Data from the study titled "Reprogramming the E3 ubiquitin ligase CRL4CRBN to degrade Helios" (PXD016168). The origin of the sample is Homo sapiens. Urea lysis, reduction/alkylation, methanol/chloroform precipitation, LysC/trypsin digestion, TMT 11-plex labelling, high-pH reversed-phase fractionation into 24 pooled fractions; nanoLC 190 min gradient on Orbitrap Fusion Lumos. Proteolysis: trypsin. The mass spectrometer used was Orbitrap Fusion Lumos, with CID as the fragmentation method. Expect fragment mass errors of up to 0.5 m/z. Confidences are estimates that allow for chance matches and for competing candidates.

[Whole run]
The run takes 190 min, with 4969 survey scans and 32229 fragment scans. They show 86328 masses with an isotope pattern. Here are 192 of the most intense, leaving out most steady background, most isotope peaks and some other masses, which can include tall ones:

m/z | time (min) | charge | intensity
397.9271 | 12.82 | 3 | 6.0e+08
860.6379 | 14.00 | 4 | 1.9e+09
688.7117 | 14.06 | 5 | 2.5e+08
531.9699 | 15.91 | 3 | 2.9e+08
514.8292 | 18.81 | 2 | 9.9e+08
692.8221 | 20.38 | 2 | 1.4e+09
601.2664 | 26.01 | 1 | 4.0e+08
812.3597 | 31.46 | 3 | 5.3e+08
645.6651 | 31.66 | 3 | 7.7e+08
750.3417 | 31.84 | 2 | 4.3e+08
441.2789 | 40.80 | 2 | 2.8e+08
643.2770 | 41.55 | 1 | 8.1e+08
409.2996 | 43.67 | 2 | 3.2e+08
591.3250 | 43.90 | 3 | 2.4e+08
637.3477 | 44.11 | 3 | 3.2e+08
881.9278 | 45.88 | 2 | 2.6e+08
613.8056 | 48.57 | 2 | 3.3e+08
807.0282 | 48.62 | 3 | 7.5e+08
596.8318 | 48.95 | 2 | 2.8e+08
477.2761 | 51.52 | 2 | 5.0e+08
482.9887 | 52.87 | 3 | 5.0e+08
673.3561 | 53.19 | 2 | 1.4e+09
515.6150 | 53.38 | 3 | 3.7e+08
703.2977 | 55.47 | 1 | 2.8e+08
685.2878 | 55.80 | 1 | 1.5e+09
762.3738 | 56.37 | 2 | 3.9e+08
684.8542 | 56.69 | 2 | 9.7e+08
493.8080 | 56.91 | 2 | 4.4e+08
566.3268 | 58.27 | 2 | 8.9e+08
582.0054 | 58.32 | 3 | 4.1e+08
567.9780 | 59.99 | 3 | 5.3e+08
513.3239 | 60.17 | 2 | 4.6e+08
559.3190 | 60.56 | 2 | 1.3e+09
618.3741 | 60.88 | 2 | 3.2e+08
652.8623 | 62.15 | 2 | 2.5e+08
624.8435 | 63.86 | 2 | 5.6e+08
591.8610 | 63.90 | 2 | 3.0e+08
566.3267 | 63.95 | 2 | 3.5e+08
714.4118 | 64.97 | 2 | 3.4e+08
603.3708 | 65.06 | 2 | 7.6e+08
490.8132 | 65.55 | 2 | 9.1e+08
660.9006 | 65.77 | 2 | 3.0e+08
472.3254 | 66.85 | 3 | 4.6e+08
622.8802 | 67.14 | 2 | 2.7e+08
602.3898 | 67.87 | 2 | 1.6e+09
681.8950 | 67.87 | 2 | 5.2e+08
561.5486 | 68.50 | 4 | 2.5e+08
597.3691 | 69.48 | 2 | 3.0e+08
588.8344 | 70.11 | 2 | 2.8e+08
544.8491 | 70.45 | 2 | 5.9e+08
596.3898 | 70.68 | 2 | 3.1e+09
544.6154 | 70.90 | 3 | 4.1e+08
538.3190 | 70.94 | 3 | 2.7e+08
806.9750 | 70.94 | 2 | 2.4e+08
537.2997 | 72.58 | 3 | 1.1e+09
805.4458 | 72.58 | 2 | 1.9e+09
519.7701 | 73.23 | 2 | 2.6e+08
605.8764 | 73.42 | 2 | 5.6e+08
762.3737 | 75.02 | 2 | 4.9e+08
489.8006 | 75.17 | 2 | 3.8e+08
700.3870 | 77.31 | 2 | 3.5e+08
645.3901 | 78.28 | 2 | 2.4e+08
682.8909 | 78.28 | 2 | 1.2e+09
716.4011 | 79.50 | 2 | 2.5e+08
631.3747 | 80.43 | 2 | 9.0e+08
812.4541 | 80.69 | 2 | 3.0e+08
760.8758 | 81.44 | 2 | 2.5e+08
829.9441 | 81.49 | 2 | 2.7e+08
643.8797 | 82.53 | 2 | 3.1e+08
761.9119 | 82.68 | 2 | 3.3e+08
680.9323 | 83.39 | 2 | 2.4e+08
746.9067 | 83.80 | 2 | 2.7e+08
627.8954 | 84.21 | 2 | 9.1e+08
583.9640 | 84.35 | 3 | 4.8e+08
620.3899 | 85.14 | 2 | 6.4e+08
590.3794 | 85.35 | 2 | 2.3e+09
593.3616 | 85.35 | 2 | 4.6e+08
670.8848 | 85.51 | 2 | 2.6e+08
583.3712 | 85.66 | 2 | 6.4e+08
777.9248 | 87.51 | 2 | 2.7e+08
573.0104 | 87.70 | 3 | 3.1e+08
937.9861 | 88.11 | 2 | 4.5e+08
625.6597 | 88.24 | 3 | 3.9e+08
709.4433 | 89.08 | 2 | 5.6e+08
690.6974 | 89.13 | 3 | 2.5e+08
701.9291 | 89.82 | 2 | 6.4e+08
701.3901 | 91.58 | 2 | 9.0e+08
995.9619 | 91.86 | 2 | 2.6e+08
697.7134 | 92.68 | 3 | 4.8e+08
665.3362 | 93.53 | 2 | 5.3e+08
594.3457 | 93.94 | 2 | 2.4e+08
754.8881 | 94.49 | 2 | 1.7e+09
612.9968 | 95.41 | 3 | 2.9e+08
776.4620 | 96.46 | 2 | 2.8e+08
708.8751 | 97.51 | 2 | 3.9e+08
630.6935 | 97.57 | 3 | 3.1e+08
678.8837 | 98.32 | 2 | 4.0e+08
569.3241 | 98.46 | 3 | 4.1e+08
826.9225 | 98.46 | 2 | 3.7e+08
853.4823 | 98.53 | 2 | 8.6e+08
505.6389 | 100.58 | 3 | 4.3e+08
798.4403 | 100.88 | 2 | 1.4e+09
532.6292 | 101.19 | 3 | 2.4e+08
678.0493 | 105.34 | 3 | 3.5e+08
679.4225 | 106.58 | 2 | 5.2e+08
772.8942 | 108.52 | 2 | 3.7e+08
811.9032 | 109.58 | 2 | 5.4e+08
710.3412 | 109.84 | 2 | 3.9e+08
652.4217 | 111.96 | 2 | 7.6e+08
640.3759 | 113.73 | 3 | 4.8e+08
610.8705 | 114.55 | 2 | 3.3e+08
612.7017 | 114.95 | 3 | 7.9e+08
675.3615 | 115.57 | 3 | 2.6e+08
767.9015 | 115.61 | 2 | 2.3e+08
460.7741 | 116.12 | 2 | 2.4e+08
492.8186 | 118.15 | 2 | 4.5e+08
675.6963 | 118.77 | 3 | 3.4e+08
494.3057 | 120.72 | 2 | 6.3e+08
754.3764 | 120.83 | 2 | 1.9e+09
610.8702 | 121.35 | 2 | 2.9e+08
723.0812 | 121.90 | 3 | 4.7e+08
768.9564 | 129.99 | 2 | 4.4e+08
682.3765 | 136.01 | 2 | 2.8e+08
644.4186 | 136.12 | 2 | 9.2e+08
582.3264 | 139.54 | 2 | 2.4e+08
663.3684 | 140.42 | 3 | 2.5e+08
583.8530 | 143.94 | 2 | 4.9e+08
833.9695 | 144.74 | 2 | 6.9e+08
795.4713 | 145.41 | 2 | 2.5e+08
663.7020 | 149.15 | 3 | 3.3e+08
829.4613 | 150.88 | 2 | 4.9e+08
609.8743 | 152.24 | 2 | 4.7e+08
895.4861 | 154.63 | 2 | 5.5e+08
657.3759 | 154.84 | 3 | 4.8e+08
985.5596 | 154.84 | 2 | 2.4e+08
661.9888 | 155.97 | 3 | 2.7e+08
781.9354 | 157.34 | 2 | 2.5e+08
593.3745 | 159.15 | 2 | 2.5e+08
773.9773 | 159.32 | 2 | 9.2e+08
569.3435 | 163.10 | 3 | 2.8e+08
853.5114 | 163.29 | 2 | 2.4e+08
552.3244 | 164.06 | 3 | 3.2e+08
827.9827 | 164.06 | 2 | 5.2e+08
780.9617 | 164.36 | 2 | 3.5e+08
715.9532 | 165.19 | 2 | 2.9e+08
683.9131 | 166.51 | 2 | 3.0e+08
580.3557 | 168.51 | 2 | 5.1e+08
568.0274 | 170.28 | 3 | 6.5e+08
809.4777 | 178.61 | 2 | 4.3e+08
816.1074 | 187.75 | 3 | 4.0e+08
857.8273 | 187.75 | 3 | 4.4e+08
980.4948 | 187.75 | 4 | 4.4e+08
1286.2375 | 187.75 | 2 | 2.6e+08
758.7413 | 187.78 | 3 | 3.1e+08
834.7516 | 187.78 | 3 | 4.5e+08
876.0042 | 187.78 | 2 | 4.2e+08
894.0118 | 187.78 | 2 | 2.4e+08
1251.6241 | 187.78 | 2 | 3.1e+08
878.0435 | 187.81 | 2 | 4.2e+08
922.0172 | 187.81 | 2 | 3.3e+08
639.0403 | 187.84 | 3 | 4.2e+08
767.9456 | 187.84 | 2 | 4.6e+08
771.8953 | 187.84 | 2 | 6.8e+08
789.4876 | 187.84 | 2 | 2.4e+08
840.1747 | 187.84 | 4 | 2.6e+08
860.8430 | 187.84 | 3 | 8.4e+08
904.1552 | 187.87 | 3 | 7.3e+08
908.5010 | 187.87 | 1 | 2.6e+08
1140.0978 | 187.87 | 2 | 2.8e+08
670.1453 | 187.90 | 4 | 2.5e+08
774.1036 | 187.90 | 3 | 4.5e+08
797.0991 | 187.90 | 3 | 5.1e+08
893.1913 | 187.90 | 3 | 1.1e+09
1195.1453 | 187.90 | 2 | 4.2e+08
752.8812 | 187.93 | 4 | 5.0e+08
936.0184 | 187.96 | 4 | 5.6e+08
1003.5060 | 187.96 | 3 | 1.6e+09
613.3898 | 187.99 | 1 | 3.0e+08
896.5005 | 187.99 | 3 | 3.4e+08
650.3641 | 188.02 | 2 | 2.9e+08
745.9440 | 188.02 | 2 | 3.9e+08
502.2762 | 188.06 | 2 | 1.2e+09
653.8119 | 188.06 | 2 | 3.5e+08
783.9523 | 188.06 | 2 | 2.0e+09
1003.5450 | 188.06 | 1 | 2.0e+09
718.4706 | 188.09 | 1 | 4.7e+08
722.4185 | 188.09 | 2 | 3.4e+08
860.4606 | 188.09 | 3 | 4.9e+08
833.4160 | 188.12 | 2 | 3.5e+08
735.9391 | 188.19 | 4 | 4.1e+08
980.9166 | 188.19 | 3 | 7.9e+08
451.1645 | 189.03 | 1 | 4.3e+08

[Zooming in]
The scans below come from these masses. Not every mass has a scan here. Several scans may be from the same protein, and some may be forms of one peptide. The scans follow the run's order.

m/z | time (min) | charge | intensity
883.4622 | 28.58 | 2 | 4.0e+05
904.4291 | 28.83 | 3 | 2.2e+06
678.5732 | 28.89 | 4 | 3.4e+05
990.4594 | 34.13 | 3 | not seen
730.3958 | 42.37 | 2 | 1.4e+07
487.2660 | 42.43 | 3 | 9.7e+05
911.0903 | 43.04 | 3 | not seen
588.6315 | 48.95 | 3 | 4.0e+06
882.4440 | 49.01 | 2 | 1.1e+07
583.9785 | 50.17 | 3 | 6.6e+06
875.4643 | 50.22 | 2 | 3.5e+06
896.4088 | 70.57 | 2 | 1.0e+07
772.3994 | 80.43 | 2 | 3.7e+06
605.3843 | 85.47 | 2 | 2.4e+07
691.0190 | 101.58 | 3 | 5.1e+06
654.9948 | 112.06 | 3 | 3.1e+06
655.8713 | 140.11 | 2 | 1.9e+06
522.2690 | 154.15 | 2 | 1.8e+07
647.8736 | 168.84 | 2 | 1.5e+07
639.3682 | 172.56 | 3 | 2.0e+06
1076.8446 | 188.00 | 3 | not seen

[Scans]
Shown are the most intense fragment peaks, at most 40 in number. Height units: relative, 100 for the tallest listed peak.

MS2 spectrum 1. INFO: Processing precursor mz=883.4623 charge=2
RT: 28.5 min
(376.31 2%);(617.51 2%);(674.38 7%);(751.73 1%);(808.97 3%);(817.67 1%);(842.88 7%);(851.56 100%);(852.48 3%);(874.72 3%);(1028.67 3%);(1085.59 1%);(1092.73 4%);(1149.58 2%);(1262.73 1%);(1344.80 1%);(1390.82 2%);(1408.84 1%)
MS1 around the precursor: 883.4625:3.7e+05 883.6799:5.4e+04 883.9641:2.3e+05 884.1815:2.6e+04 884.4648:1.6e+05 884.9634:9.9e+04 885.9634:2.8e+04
Likeliest peptide: [+229.1629]-QNSDM[+15.9949]QAELQK[+229.1629] [highly likely, 90%]
Protein: Calcium-binding and coiled-coil domain-containing protein 2 (CALCOCO2, Q13137)
Labelled peaks: [(376.31, "y1"), (617.51, "y3"), (674.38, "b4"), (817.67, "y5"), (874.72, "precursor-H2O^2+"), (1092.73, "y7"), (1149.58, "b8"), (1262.73, "b9"), (1408.84, "y10")]

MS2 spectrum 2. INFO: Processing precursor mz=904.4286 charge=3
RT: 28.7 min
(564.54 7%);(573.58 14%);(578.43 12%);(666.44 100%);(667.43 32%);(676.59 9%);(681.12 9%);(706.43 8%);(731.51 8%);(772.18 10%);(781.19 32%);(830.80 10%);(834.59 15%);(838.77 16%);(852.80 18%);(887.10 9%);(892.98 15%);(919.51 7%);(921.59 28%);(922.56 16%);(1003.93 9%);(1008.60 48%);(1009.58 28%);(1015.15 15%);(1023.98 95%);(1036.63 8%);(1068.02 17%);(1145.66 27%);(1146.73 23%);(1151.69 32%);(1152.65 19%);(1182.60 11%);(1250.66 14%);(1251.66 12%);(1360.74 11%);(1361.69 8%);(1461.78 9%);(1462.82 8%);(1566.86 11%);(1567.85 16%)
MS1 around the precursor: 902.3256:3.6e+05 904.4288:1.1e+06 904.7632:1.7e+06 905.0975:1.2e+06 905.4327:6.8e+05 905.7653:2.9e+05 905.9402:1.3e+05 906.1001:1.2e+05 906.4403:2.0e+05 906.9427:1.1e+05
Likeliest peptide: [+229.1629]-SAYDPSSVDVTSQHSSGAQSAASSR [almost certain, 99%]
Protein: Centrosome-associated protein 350 (CEP350, Q5VT06)
Labelled peaks: [(564.54, "y12-H2O^2+"), (573.58, "y12^2+"), (578.43, "y6"), (666.44, "b4"), (667.43, "b4 iso1"), (676.59, "b11^2+"), (681.12, "y14^2+"), (706.43, "y7"), (731.51, "y15^2+"), (772.18, "y16-H2O^2+"), (781.19, "y16^2+"), (834.59, "y9"), (838.77, "y17^2+"), (852.80, "b14^2+"), (887.10, "b15-H2O^2+"), (919.51, "b7-H2O"), (921.59, "y10"), (922.56, "y10 iso1"), (1003.93, "b18^2+"), (1008.60, "y11"), (1009.58, "y11 iso1"), (1036.63, "b8"), (1145.66, "y12"), (1151.69, "b9"), (1152.65, "b9 iso1"), (1250.66, "b10"), (1251.66, "b10 iso1"), (1360.74, "y14"), (1361.69, "y14 iso1"), (1461.78, "y15"), (1462.82, "y15 iso1"), (1566.86, "b13")]

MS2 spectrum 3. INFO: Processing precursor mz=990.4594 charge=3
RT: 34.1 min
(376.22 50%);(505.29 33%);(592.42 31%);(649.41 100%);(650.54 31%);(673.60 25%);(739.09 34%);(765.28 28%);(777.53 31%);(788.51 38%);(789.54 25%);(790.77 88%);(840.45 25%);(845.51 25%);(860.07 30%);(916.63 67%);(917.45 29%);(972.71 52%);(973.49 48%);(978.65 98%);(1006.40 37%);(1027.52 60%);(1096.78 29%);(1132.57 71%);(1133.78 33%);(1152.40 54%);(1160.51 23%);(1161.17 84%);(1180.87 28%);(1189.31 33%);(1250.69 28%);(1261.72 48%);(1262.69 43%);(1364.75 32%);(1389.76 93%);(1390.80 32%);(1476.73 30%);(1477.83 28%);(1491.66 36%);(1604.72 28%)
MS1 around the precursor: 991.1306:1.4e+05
Likeliest peptide: [+229.1629]-ALTSADGASEEQSQNDEDNQGSEK[+229.1629] picked at isotope +1 [highly likely, 85%]; alternatively none of these [less likely, 15%]
Protein: Small ribosomal subunit protein mS27 (MRPS27, Q92552)
Labelled peaks: [(376.22, "y1"), (505.29, "y2"), (592.42, "y3"), (649.41, "y4"), (650.54, "y4 iso1"), (673.60, "b5"), (739.09, "b13^2+"), (777.53, "y5"), (788.51, "b6"), (789.54, "b6 iso1"), (790.77, "y12^2+"), (845.51, "b7"), (860.07, "b15^2+"), (916.63, "b8"), (1006.40, "y7"), (1096.78, "b19^2+"), (1132.57, "b10"), (1160.51, "b20^2+"), (1189.31, "b21^2+"), (1250.69, "y9"), (1261.72, "b11"), (1262.69, "b11 iso1"), (1364.75, "y10"), (1389.76, "b12"), (1390.80, "b12 iso1"), (1476.73, "b13"), (1477.83, "b13 iso1"), (1604.72, "b14")]

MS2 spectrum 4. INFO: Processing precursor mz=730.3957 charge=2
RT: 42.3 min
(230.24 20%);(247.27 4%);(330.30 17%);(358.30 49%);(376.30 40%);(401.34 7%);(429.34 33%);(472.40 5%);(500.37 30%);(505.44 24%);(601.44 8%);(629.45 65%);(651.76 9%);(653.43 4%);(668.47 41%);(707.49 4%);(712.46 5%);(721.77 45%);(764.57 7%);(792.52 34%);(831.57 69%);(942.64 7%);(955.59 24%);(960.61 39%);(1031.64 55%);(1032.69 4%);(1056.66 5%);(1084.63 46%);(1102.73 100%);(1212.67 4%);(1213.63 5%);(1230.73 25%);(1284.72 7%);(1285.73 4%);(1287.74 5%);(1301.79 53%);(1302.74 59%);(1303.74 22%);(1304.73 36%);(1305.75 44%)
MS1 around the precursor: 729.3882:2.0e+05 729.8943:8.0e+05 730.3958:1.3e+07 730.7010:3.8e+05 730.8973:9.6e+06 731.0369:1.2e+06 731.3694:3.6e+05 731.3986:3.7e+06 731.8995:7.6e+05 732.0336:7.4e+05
Likeliest peptide: [+229.1629]-QAAEYYEK[+229.1629] [almost certain, 99%]
Protein: Interferon-induced protein with tetratricopeptide repeats 5 (IFIT5, Q13325)
Labelled peaks: [(330.30, "a1"), (358.30, "b1"), (376.30, "y1"), (401.34, "a2"), (429.34, "b2"), (472.40, "a3"), (500.37, "b3"), (505.44, "y2"), (601.44, "a4"), (629.45, "b4"), (668.47, "y3"), (721.77, "precursor-H2O^2+"), (764.57, "a5"), (792.52, "b5"), (831.57, "y4"), (942.64, "y5-H2O"), (955.59, "b6"), (960.61, "y5"), (1031.64, "y6"), (1032.69, "y6 iso1"), (1056.66, "a7"), (1084.63, "b7"), (1102.73, "y7")]

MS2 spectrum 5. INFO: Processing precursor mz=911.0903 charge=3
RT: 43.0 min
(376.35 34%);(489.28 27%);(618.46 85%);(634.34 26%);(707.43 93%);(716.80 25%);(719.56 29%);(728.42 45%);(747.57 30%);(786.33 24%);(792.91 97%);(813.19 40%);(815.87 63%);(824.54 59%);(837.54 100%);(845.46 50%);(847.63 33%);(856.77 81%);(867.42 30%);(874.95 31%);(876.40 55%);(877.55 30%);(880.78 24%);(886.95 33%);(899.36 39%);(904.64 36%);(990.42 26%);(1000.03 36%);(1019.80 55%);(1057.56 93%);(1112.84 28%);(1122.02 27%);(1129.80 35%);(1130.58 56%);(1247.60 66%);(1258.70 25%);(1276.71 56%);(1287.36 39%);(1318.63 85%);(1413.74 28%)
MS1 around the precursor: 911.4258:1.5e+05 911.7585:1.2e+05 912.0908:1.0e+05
Likeliest peptide: [+229.1629]-DC[+57.0215]ELENQEAHEQDGNDELK[+229.1629] [almost certain, 99%]
Protein: SAFB-like transcription modulator (SLTM, Q9NWH9)
Labelled peaks: [(376.35, "y1"), (489.28, "y2"), (618.46, "y3"), (634.34, "b3"), (707.43, "y10^2+"), (719.56, "b10-H2O^2+"), (728.42, "b10^2+"), (792.91, "b11^2+"), (847.63, "y5"), (856.77, "b12^2+"), (876.40, "b5"), (877.55, "b5 iso1"), (904.64, "y6"), (990.42, "b6"), (1000.03, "b15^2+"), (1057.56, "b16^2+"), (1122.02, "b17^2+"), (1247.60, "b8"), (1258.70, "y9-H2O"), (1276.71, "y9"), (1318.63, "b9"), (1413.74, "y10")]

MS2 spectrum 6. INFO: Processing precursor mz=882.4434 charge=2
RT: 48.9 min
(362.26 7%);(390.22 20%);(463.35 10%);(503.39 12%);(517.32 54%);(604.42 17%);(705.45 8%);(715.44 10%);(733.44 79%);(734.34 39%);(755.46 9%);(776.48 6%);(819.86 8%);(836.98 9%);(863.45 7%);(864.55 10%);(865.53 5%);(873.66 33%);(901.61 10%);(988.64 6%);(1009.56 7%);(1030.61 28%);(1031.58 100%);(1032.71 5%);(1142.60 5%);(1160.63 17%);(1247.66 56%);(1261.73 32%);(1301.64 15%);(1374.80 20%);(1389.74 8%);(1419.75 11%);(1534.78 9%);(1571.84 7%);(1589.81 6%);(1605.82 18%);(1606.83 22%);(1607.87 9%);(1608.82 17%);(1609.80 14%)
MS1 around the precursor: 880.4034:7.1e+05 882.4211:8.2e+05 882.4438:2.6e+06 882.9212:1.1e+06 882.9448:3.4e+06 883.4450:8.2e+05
Likeliest peptide: [+229.1629]-C[+57.0215]LTEPASGSDAASIR [almost certain, 99%]
Protein: Complex I assembly factor ACAD9, mitochondrial (ACAD9, Q9H845)
Labelled peaks: [(362.26, "a1"), (390.22, "b1"), (503.39, "b2"), (517.32, "y5"), (604.42, "b3"), (705.45, "a4"), (715.44, "b4-H2O"), (733.44, "b4"), (734.34, "b4 iso1"), (776.48, "y8"), (863.45, "y9"), (873.66, "precursor-H2O^2+"), (901.61, "b6"), (988.64, "b7"), (1031.58, "y11"), (1032.71, "y11 iso1"), (1142.60, "y12-H2O"), (1160.63, "y12"), (1247.66, "b10"), (1261.73, "y13"), (1301.64, "b11-NH3"), (1374.80, "y14"), (1389.74, "b12"), (1571.84, "b14-H2O"), (1589.81, "b14")]

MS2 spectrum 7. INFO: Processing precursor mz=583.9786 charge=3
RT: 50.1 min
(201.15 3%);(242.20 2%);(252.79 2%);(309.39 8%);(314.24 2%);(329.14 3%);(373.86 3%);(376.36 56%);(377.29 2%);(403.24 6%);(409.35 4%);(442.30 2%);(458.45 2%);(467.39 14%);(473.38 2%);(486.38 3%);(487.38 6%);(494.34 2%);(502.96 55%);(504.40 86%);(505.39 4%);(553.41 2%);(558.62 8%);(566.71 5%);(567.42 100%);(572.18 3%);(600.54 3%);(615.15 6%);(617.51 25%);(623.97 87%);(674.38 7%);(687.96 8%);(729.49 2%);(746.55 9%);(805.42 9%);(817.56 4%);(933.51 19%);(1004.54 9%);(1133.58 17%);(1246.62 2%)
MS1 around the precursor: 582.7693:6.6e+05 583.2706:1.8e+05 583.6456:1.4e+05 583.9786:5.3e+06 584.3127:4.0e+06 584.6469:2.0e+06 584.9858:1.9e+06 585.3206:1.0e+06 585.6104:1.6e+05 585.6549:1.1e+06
Compared with scan 1, the neutral mass is about 16.00 Da lighter. Recurring here: scan 1's b4, y1, y3 and y5. Moved by the same mass: that scan's b8 to 1133.58, b9 to 1246.62.
Likeliest peptide: [+229.1629]-QNSDMQAELQK[+229.1629] [almost certain, 99%]
Protein: Calcium-binding and coiled-coil domain-containing protein 2 (CALCOCO2, Q13137)
Labelled peaks: [(252.79, "y2^2+"), (309.39, "y3^2+"), (373.86, "y4^2+"), (376.36, "y1"), (377.29, "y1 iso1"), (403.24, "b5^2+"), (409.35, "y5^2+"), (458.45, "b6-H2O^2+"), (467.39, "b6^2+"), (473.38, "y6^2+"), (486.38, "y2-H2O"), (487.38, "y2-NH3"), (502.96, "b7^2+"), (504.40, "y2"), (505.39, "y2 iso1"), (567.42, "b8^2+"), (600.54, "y3-NH3"), (617.51, "y3"), (623.97, "b9^2+"), (674.38, "b4"), (687.96, "b10^2+ or y10-H2O^2+"), (729.49, "y4-NH3"), (746.55, "y4"), (805.42, "b5"), (817.56, "y5"), (933.51, "b6"), (1004.54, "b7"), (1133.58, "b8"), (1246.62, "b9")]

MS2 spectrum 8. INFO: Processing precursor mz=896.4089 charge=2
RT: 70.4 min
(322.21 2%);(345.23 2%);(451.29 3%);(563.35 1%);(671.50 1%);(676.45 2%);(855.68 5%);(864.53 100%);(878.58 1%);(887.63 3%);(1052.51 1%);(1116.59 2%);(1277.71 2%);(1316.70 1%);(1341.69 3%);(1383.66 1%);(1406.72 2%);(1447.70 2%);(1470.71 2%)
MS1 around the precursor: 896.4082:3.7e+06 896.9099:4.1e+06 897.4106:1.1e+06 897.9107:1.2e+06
Likeliest peptide: [+229.1629]-DMSISNTTM[+15.9949]DEFR [highly likely, 90%]
Protein: Cullin-3 (CUL3, Q13618)
Labelled peaks: [(322.21, "y2"), (345.23, "b1"), (451.29, "y3"), (563.35, "b3"), (676.45, "b4"), (887.63, "precursor-H2O^2+"), (1116.59, "y9"), (1316.70, "y11"), (1341.69, "b10"), (1447.70, "y12"), (1470.71, "b11")]

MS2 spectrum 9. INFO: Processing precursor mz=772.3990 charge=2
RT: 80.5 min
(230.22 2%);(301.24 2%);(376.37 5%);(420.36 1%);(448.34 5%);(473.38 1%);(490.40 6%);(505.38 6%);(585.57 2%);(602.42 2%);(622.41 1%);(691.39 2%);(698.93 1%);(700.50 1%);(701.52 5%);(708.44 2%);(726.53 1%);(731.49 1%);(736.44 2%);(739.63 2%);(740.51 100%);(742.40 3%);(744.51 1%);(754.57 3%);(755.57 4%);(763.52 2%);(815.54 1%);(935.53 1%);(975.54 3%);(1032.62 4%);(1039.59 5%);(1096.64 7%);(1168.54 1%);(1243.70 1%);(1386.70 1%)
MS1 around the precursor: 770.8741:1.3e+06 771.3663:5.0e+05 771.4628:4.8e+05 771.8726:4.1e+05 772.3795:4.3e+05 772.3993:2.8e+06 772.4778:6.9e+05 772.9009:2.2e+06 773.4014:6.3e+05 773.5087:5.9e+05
Likeliest peptide: [+229.1629]-AFPMTM[+15.9949]DEK[+229.1629] [about even, 50%]; alternatively [+229.1629]-AFPM[+15.9949]TMDEK[+229.1629] [about even, 50%]
The doubt is over which residue is modified.
Protein: Cullin-3 (CUL3, Q13618)
Labelled peaks (top candidate): [(376.37, "y1"), (420.36, "a2"), (448.34, "b2"), (505.38, "y2"), (763.52, "precursor-H2O^2+"), (1039.59, "b7"), (1096.64, "y7")]

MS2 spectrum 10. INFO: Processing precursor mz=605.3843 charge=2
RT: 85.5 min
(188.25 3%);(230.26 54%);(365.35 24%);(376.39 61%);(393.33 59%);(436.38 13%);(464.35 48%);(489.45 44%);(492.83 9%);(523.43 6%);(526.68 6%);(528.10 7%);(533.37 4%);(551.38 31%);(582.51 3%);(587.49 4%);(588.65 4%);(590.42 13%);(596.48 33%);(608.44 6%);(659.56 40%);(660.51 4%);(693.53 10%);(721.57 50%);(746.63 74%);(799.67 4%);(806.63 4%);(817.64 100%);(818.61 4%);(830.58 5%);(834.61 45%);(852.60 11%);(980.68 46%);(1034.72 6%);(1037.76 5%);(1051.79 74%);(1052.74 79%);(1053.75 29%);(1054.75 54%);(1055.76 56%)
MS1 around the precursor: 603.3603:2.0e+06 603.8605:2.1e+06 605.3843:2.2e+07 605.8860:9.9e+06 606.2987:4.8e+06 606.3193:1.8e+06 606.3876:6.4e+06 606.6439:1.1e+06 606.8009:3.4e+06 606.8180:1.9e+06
Likeliest peptide: [+229.1629]-YASGLLK[+229.1629] [almost certain, 99%]
Protein: Segment polarity protein dishevelled homolog DVL-2 (DVL2, O14641)
Labelled peaks: [(365.35, "a1"), (376.39, "y1"), (393.33, "b1"), (436.38, "a2"), (464.35, "b2"), (489.45, "y2"), (523.43, "a3"), (533.37, "b3-H2O"), (551.38, "b3"), (590.42, "b4-H2O"), (596.48, "precursor-H2O^2+"), (608.44, "b4"), (659.56, "y4"), (660.51, "y4 iso1"), (693.53, "a5"), (721.57, "b5"), (746.63, "y5"), (799.67, "y6-H2O"), (806.63, "a6"), (817.64, "y6"), (818.61, "y6 iso1"), (834.61, "b6")]

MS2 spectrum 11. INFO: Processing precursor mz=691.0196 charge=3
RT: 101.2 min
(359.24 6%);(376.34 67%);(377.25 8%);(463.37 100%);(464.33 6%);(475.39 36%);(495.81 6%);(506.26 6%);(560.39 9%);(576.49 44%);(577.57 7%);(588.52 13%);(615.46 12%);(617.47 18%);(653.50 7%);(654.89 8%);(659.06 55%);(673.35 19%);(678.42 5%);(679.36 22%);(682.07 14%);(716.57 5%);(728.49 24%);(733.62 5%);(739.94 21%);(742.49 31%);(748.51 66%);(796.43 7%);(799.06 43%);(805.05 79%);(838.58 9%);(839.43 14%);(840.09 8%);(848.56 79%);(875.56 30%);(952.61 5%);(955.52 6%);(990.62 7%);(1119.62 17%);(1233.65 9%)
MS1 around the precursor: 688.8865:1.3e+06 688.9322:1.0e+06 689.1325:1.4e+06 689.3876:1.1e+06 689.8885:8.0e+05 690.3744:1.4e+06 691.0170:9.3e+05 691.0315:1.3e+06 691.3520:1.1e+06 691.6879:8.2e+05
Likeliest peptide: [+229.1629]-QQELM[+15.9949]DENFDLSK[+229.1629] [almost certain, 99%]
Protein: Calcium-binding and coiled-coil domain-containing protein 2 (CALCOCO2, Q13137)
Labelled peaks: [(359.24, "y1-NH3"), (376.34, "y1"), (377.25, "y1 iso1"), (463.37, "y2"), (464.33, "y2 iso1"), (495.81, "b6^2+"), (560.39, "b7^2+"), (576.49, "y3"), (577.57, "y3 iso1"), (615.46, "b3"), (617.47, "b8^2+"), (682.07, "b9-H2O^2+"), (728.49, "b4"), (748.51, "b10^2+"), (805.05, "b11^2+"), (838.58, "y5"), (839.43, "b12-H2O^2+"), (848.56, "b12^2+"), (875.56, "b5"), (952.61, "y6"), (990.62, "b6"), (1119.62, "b7"), (1233.65, "b8")]

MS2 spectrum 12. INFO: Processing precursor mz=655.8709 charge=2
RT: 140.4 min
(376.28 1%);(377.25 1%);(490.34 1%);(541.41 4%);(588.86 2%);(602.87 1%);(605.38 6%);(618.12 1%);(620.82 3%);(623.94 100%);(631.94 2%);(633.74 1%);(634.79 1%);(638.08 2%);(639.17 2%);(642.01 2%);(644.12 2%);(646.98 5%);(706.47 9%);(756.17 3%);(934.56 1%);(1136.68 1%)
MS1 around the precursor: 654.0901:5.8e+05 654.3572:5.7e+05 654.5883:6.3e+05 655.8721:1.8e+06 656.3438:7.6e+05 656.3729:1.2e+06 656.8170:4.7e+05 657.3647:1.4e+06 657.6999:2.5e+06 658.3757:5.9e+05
Likeliest peptide: [+229.1629]-FLTDGM[+15.9949]LLR [highly likely, 90%]
Protein: ATP-dependent RNA helicase DHX33 (DHX33, Q9H6R0)
Labelled peaks: [(377.25, "b1"), (490.34, "b2"), (605.38, "y5"), (646.98, "precursor-H2O^2+"), (706.47, "b4"), (1136.68, "b8")]

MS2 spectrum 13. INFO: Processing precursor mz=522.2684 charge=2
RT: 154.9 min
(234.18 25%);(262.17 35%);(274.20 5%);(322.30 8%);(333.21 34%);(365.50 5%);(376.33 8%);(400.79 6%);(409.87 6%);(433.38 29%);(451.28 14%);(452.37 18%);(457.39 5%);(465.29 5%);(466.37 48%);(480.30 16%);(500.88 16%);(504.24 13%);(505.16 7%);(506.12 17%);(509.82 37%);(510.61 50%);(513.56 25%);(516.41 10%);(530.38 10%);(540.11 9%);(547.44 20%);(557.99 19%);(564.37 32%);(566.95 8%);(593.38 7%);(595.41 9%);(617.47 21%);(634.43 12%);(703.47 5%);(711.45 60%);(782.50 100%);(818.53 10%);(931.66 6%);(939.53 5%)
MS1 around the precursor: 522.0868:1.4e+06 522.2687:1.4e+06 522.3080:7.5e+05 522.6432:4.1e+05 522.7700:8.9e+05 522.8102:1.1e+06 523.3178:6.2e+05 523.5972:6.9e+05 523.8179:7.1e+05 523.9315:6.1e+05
Likeliest peptide: no peptide assigned

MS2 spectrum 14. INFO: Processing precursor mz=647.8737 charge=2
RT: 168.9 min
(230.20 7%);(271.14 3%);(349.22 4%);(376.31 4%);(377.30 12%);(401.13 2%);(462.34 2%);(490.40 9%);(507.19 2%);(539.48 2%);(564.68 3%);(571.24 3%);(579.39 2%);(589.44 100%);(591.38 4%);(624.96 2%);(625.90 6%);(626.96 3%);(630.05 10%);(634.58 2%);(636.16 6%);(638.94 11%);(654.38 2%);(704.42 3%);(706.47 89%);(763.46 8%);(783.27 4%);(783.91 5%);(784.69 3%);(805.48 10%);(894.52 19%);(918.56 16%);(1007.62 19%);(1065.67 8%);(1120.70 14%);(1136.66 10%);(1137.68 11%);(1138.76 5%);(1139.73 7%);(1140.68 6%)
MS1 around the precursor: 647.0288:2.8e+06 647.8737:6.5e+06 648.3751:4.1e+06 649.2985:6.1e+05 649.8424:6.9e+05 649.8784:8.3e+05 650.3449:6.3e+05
Compared with scan 12, the neutral mass is about 15.99 Da lighter. Recurring here: that scan's b1, b2 and b4. Moved by the same mass: scan 12's b8 to 1120.70, y5 to 589.44.
Likeliest peptide: [+229.1629]-FLTDGMLLR [almost certain, 99%]
Protein: ATP-dependent RNA helicase DHX33 (DHX33, Q9H6R0)
Labelled peaks: [(271.14, "y2-NH3"), (349.22, "a1"), (377.30, "b1"), (462.34, "a2"), (490.40, "b2"), (589.44, "y5"), (591.38, "b3"), (638.94, "precursor-H2O^2+"), (704.42, "y6"), (706.47, "b4"), (763.46, "b5"), (805.48, "y7"), (894.52, "b6"), (918.56, "y8"), (1007.62, "b7"), (1120.70, "b8")]

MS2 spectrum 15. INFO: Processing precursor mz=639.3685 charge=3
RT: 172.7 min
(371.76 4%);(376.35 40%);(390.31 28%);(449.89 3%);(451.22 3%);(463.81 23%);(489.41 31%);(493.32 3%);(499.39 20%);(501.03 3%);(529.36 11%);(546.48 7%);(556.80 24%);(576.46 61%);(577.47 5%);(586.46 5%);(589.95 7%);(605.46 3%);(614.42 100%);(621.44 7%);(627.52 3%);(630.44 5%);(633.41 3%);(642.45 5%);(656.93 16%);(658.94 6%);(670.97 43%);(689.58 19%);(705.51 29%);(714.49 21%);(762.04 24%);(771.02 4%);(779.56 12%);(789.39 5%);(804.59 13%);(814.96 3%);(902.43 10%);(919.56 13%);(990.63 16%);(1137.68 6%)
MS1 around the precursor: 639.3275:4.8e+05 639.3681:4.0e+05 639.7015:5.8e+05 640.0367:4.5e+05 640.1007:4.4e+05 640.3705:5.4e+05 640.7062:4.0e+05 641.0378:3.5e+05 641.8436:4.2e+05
Likeliest peptide: [+229.1629]-DLALHFADDISIK[+229.1629] [almost certain, 99%]
Protein: Centrosome-associated protein 350 (CEP350, Q5VT06)
Labelled peaks: [(376.35, "y1"), (390.31, "b5^2+"), (463.81, "b6^2+"), (489.41, "y2"), (499.39, "b7^2+"), (529.36, "b3"), (556.80, "b8^2+"), (576.46, "y3"), (577.47, "y3 iso1"), (605.46, "b9-H2O^2+"), (614.42, "b9^2+"), (633.41, "precursor-H2O^3+"), (642.45, "b4"), (670.97, "b10^2+"), (689.58, "y4"), (705.51, "b11-H2O^2+"), (714.49, "b11^2+"), (762.04, "b12-H2O^2+"), (771.02, "b12^2+"), (779.56, "b5"), (804.59, "y5"), (919.56, "y6"), (990.63, "y7"), (1137.68, "y8")]

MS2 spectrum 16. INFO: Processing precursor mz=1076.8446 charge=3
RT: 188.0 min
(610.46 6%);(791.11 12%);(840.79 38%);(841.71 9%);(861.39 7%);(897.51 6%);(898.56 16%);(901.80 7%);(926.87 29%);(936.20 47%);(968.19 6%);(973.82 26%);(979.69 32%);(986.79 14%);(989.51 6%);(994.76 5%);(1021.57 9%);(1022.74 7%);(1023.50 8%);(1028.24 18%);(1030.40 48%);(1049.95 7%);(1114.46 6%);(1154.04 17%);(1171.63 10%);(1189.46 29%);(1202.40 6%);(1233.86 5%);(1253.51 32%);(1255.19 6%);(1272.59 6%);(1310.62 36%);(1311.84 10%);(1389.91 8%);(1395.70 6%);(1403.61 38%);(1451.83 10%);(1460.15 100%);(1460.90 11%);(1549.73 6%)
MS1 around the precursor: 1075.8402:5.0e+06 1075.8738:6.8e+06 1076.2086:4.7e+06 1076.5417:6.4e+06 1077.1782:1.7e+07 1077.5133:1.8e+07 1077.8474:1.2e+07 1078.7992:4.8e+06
Likeliest peptide: [+229.1629]-EIGLWFHPEELVDYTSC[+57.0215]AQNWIYE [highly likely, 90%]
Protein: Nucleoside diphosphate kinase A (NME1, P15531)
Labelled peaks: [(610.46, "y4"), (791.11, "b11^2+"), (840.79, "b12^2+"), (979.69, "b14^2+"), (1030.40, "b15^2+"), (1049.95, "y17-H2O^2+"), (1154.04, "b17^2+"), (1189.46, "b18^2+"), (1253.51, "b19^2+"), (1310.62, "b20^2+"), (1403.61, "b21^2+"), (1460.15, "b22^2+"), (1549.73, "y12")]

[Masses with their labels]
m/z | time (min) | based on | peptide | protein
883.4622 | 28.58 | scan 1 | [+229.1629]-QNSDM[+15.9949]QAELQK[+229.1629] | CALCOCO2
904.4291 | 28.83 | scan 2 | [+229.1629]-SAYDPSSVDVTSQHSSGAQSAASSR | CEP350
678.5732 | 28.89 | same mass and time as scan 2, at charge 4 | [+229.1629]-SAYDPSSVDVTSQHSSGAQSAASSR | CEP350
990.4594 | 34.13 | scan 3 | [+229.1629]-ALTSADGASEEQSQNDEDNQGSEK[+229.1629] picked at isotope +1 | MRPS27
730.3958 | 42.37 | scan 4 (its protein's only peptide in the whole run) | [+229.1629]-QAAEYYEK[+229.1629] | IFIT5 (rests on one peptide)
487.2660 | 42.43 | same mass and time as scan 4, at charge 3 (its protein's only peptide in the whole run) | [+229.1629]-QAAEYYEK[+229.1629] | IFIT5 (rests on one peptide)
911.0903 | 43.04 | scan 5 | [+229.1629]-DC[+57.0215]ELENQEAHEQDGNDELK[+229.1629] | SLTM
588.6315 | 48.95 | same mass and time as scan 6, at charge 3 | [+229.1629]-C[+57.0215]LTEPASGSDAASIR | ACAD9
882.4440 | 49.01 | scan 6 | [+229.1629]-C[+57.0215]LTEPASGSDAASIR | ACAD9
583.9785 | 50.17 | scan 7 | [+229.1629]-QNSDMQAELQK[+229.1629] | CALCOCO2
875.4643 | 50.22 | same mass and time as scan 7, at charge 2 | [+229.1629]-QNSDMQAELQK[+229.1629] | CALCOCO2
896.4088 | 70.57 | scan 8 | [+229.1629]-DMSISNTTM[+15.9949]DEFR | CUL3
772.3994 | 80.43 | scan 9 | [+229.1629]-AFPMTM[+15.9949]DEK[+229.1629] (site uncertain) | CUL3
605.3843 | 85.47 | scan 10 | [+229.1629]-YASGLLK[+229.1629] | DVL2
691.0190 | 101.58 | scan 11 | [+229.1629]-QQELM[+15.9949]DENFDLSK[+229.1629] | CALCOCO2
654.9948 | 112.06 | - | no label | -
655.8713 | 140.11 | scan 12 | [+229.1629]-FLTDGM[+15.9949]LLR | DHX33
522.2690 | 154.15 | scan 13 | no label | -
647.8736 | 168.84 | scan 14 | [+229.1629]-FLTDGMLLR | DHX33
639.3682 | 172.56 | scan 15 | [+229.1629]-DLALHFADDISIK[+229.1629] | CEP350
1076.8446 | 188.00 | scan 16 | [+229.1629]-EIGLWFHPEELVDYTSC[+57.0215]AQNWIYE | NME1

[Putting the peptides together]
- Scans 1, 7 and 11: 2 peptides of Calcium-binding and coiled-coil domain-containing protein 2 (CALCOCO2, Q13137). These scans cover residues 169-179 and 300-312 of its 446 residues.
- Scans 2 and 15: 2 peptides of Centrosome-associated protein 350 (CEP350, Q5VT06). These scans cover residues 371-383 and 1143-1167 of its 3117 residues.
- Scans 8 and 9: 2 peptides of Cullin-3 (CUL3, Q13618). These scans cover residues 20-28 and 476-488 of its 768 residues.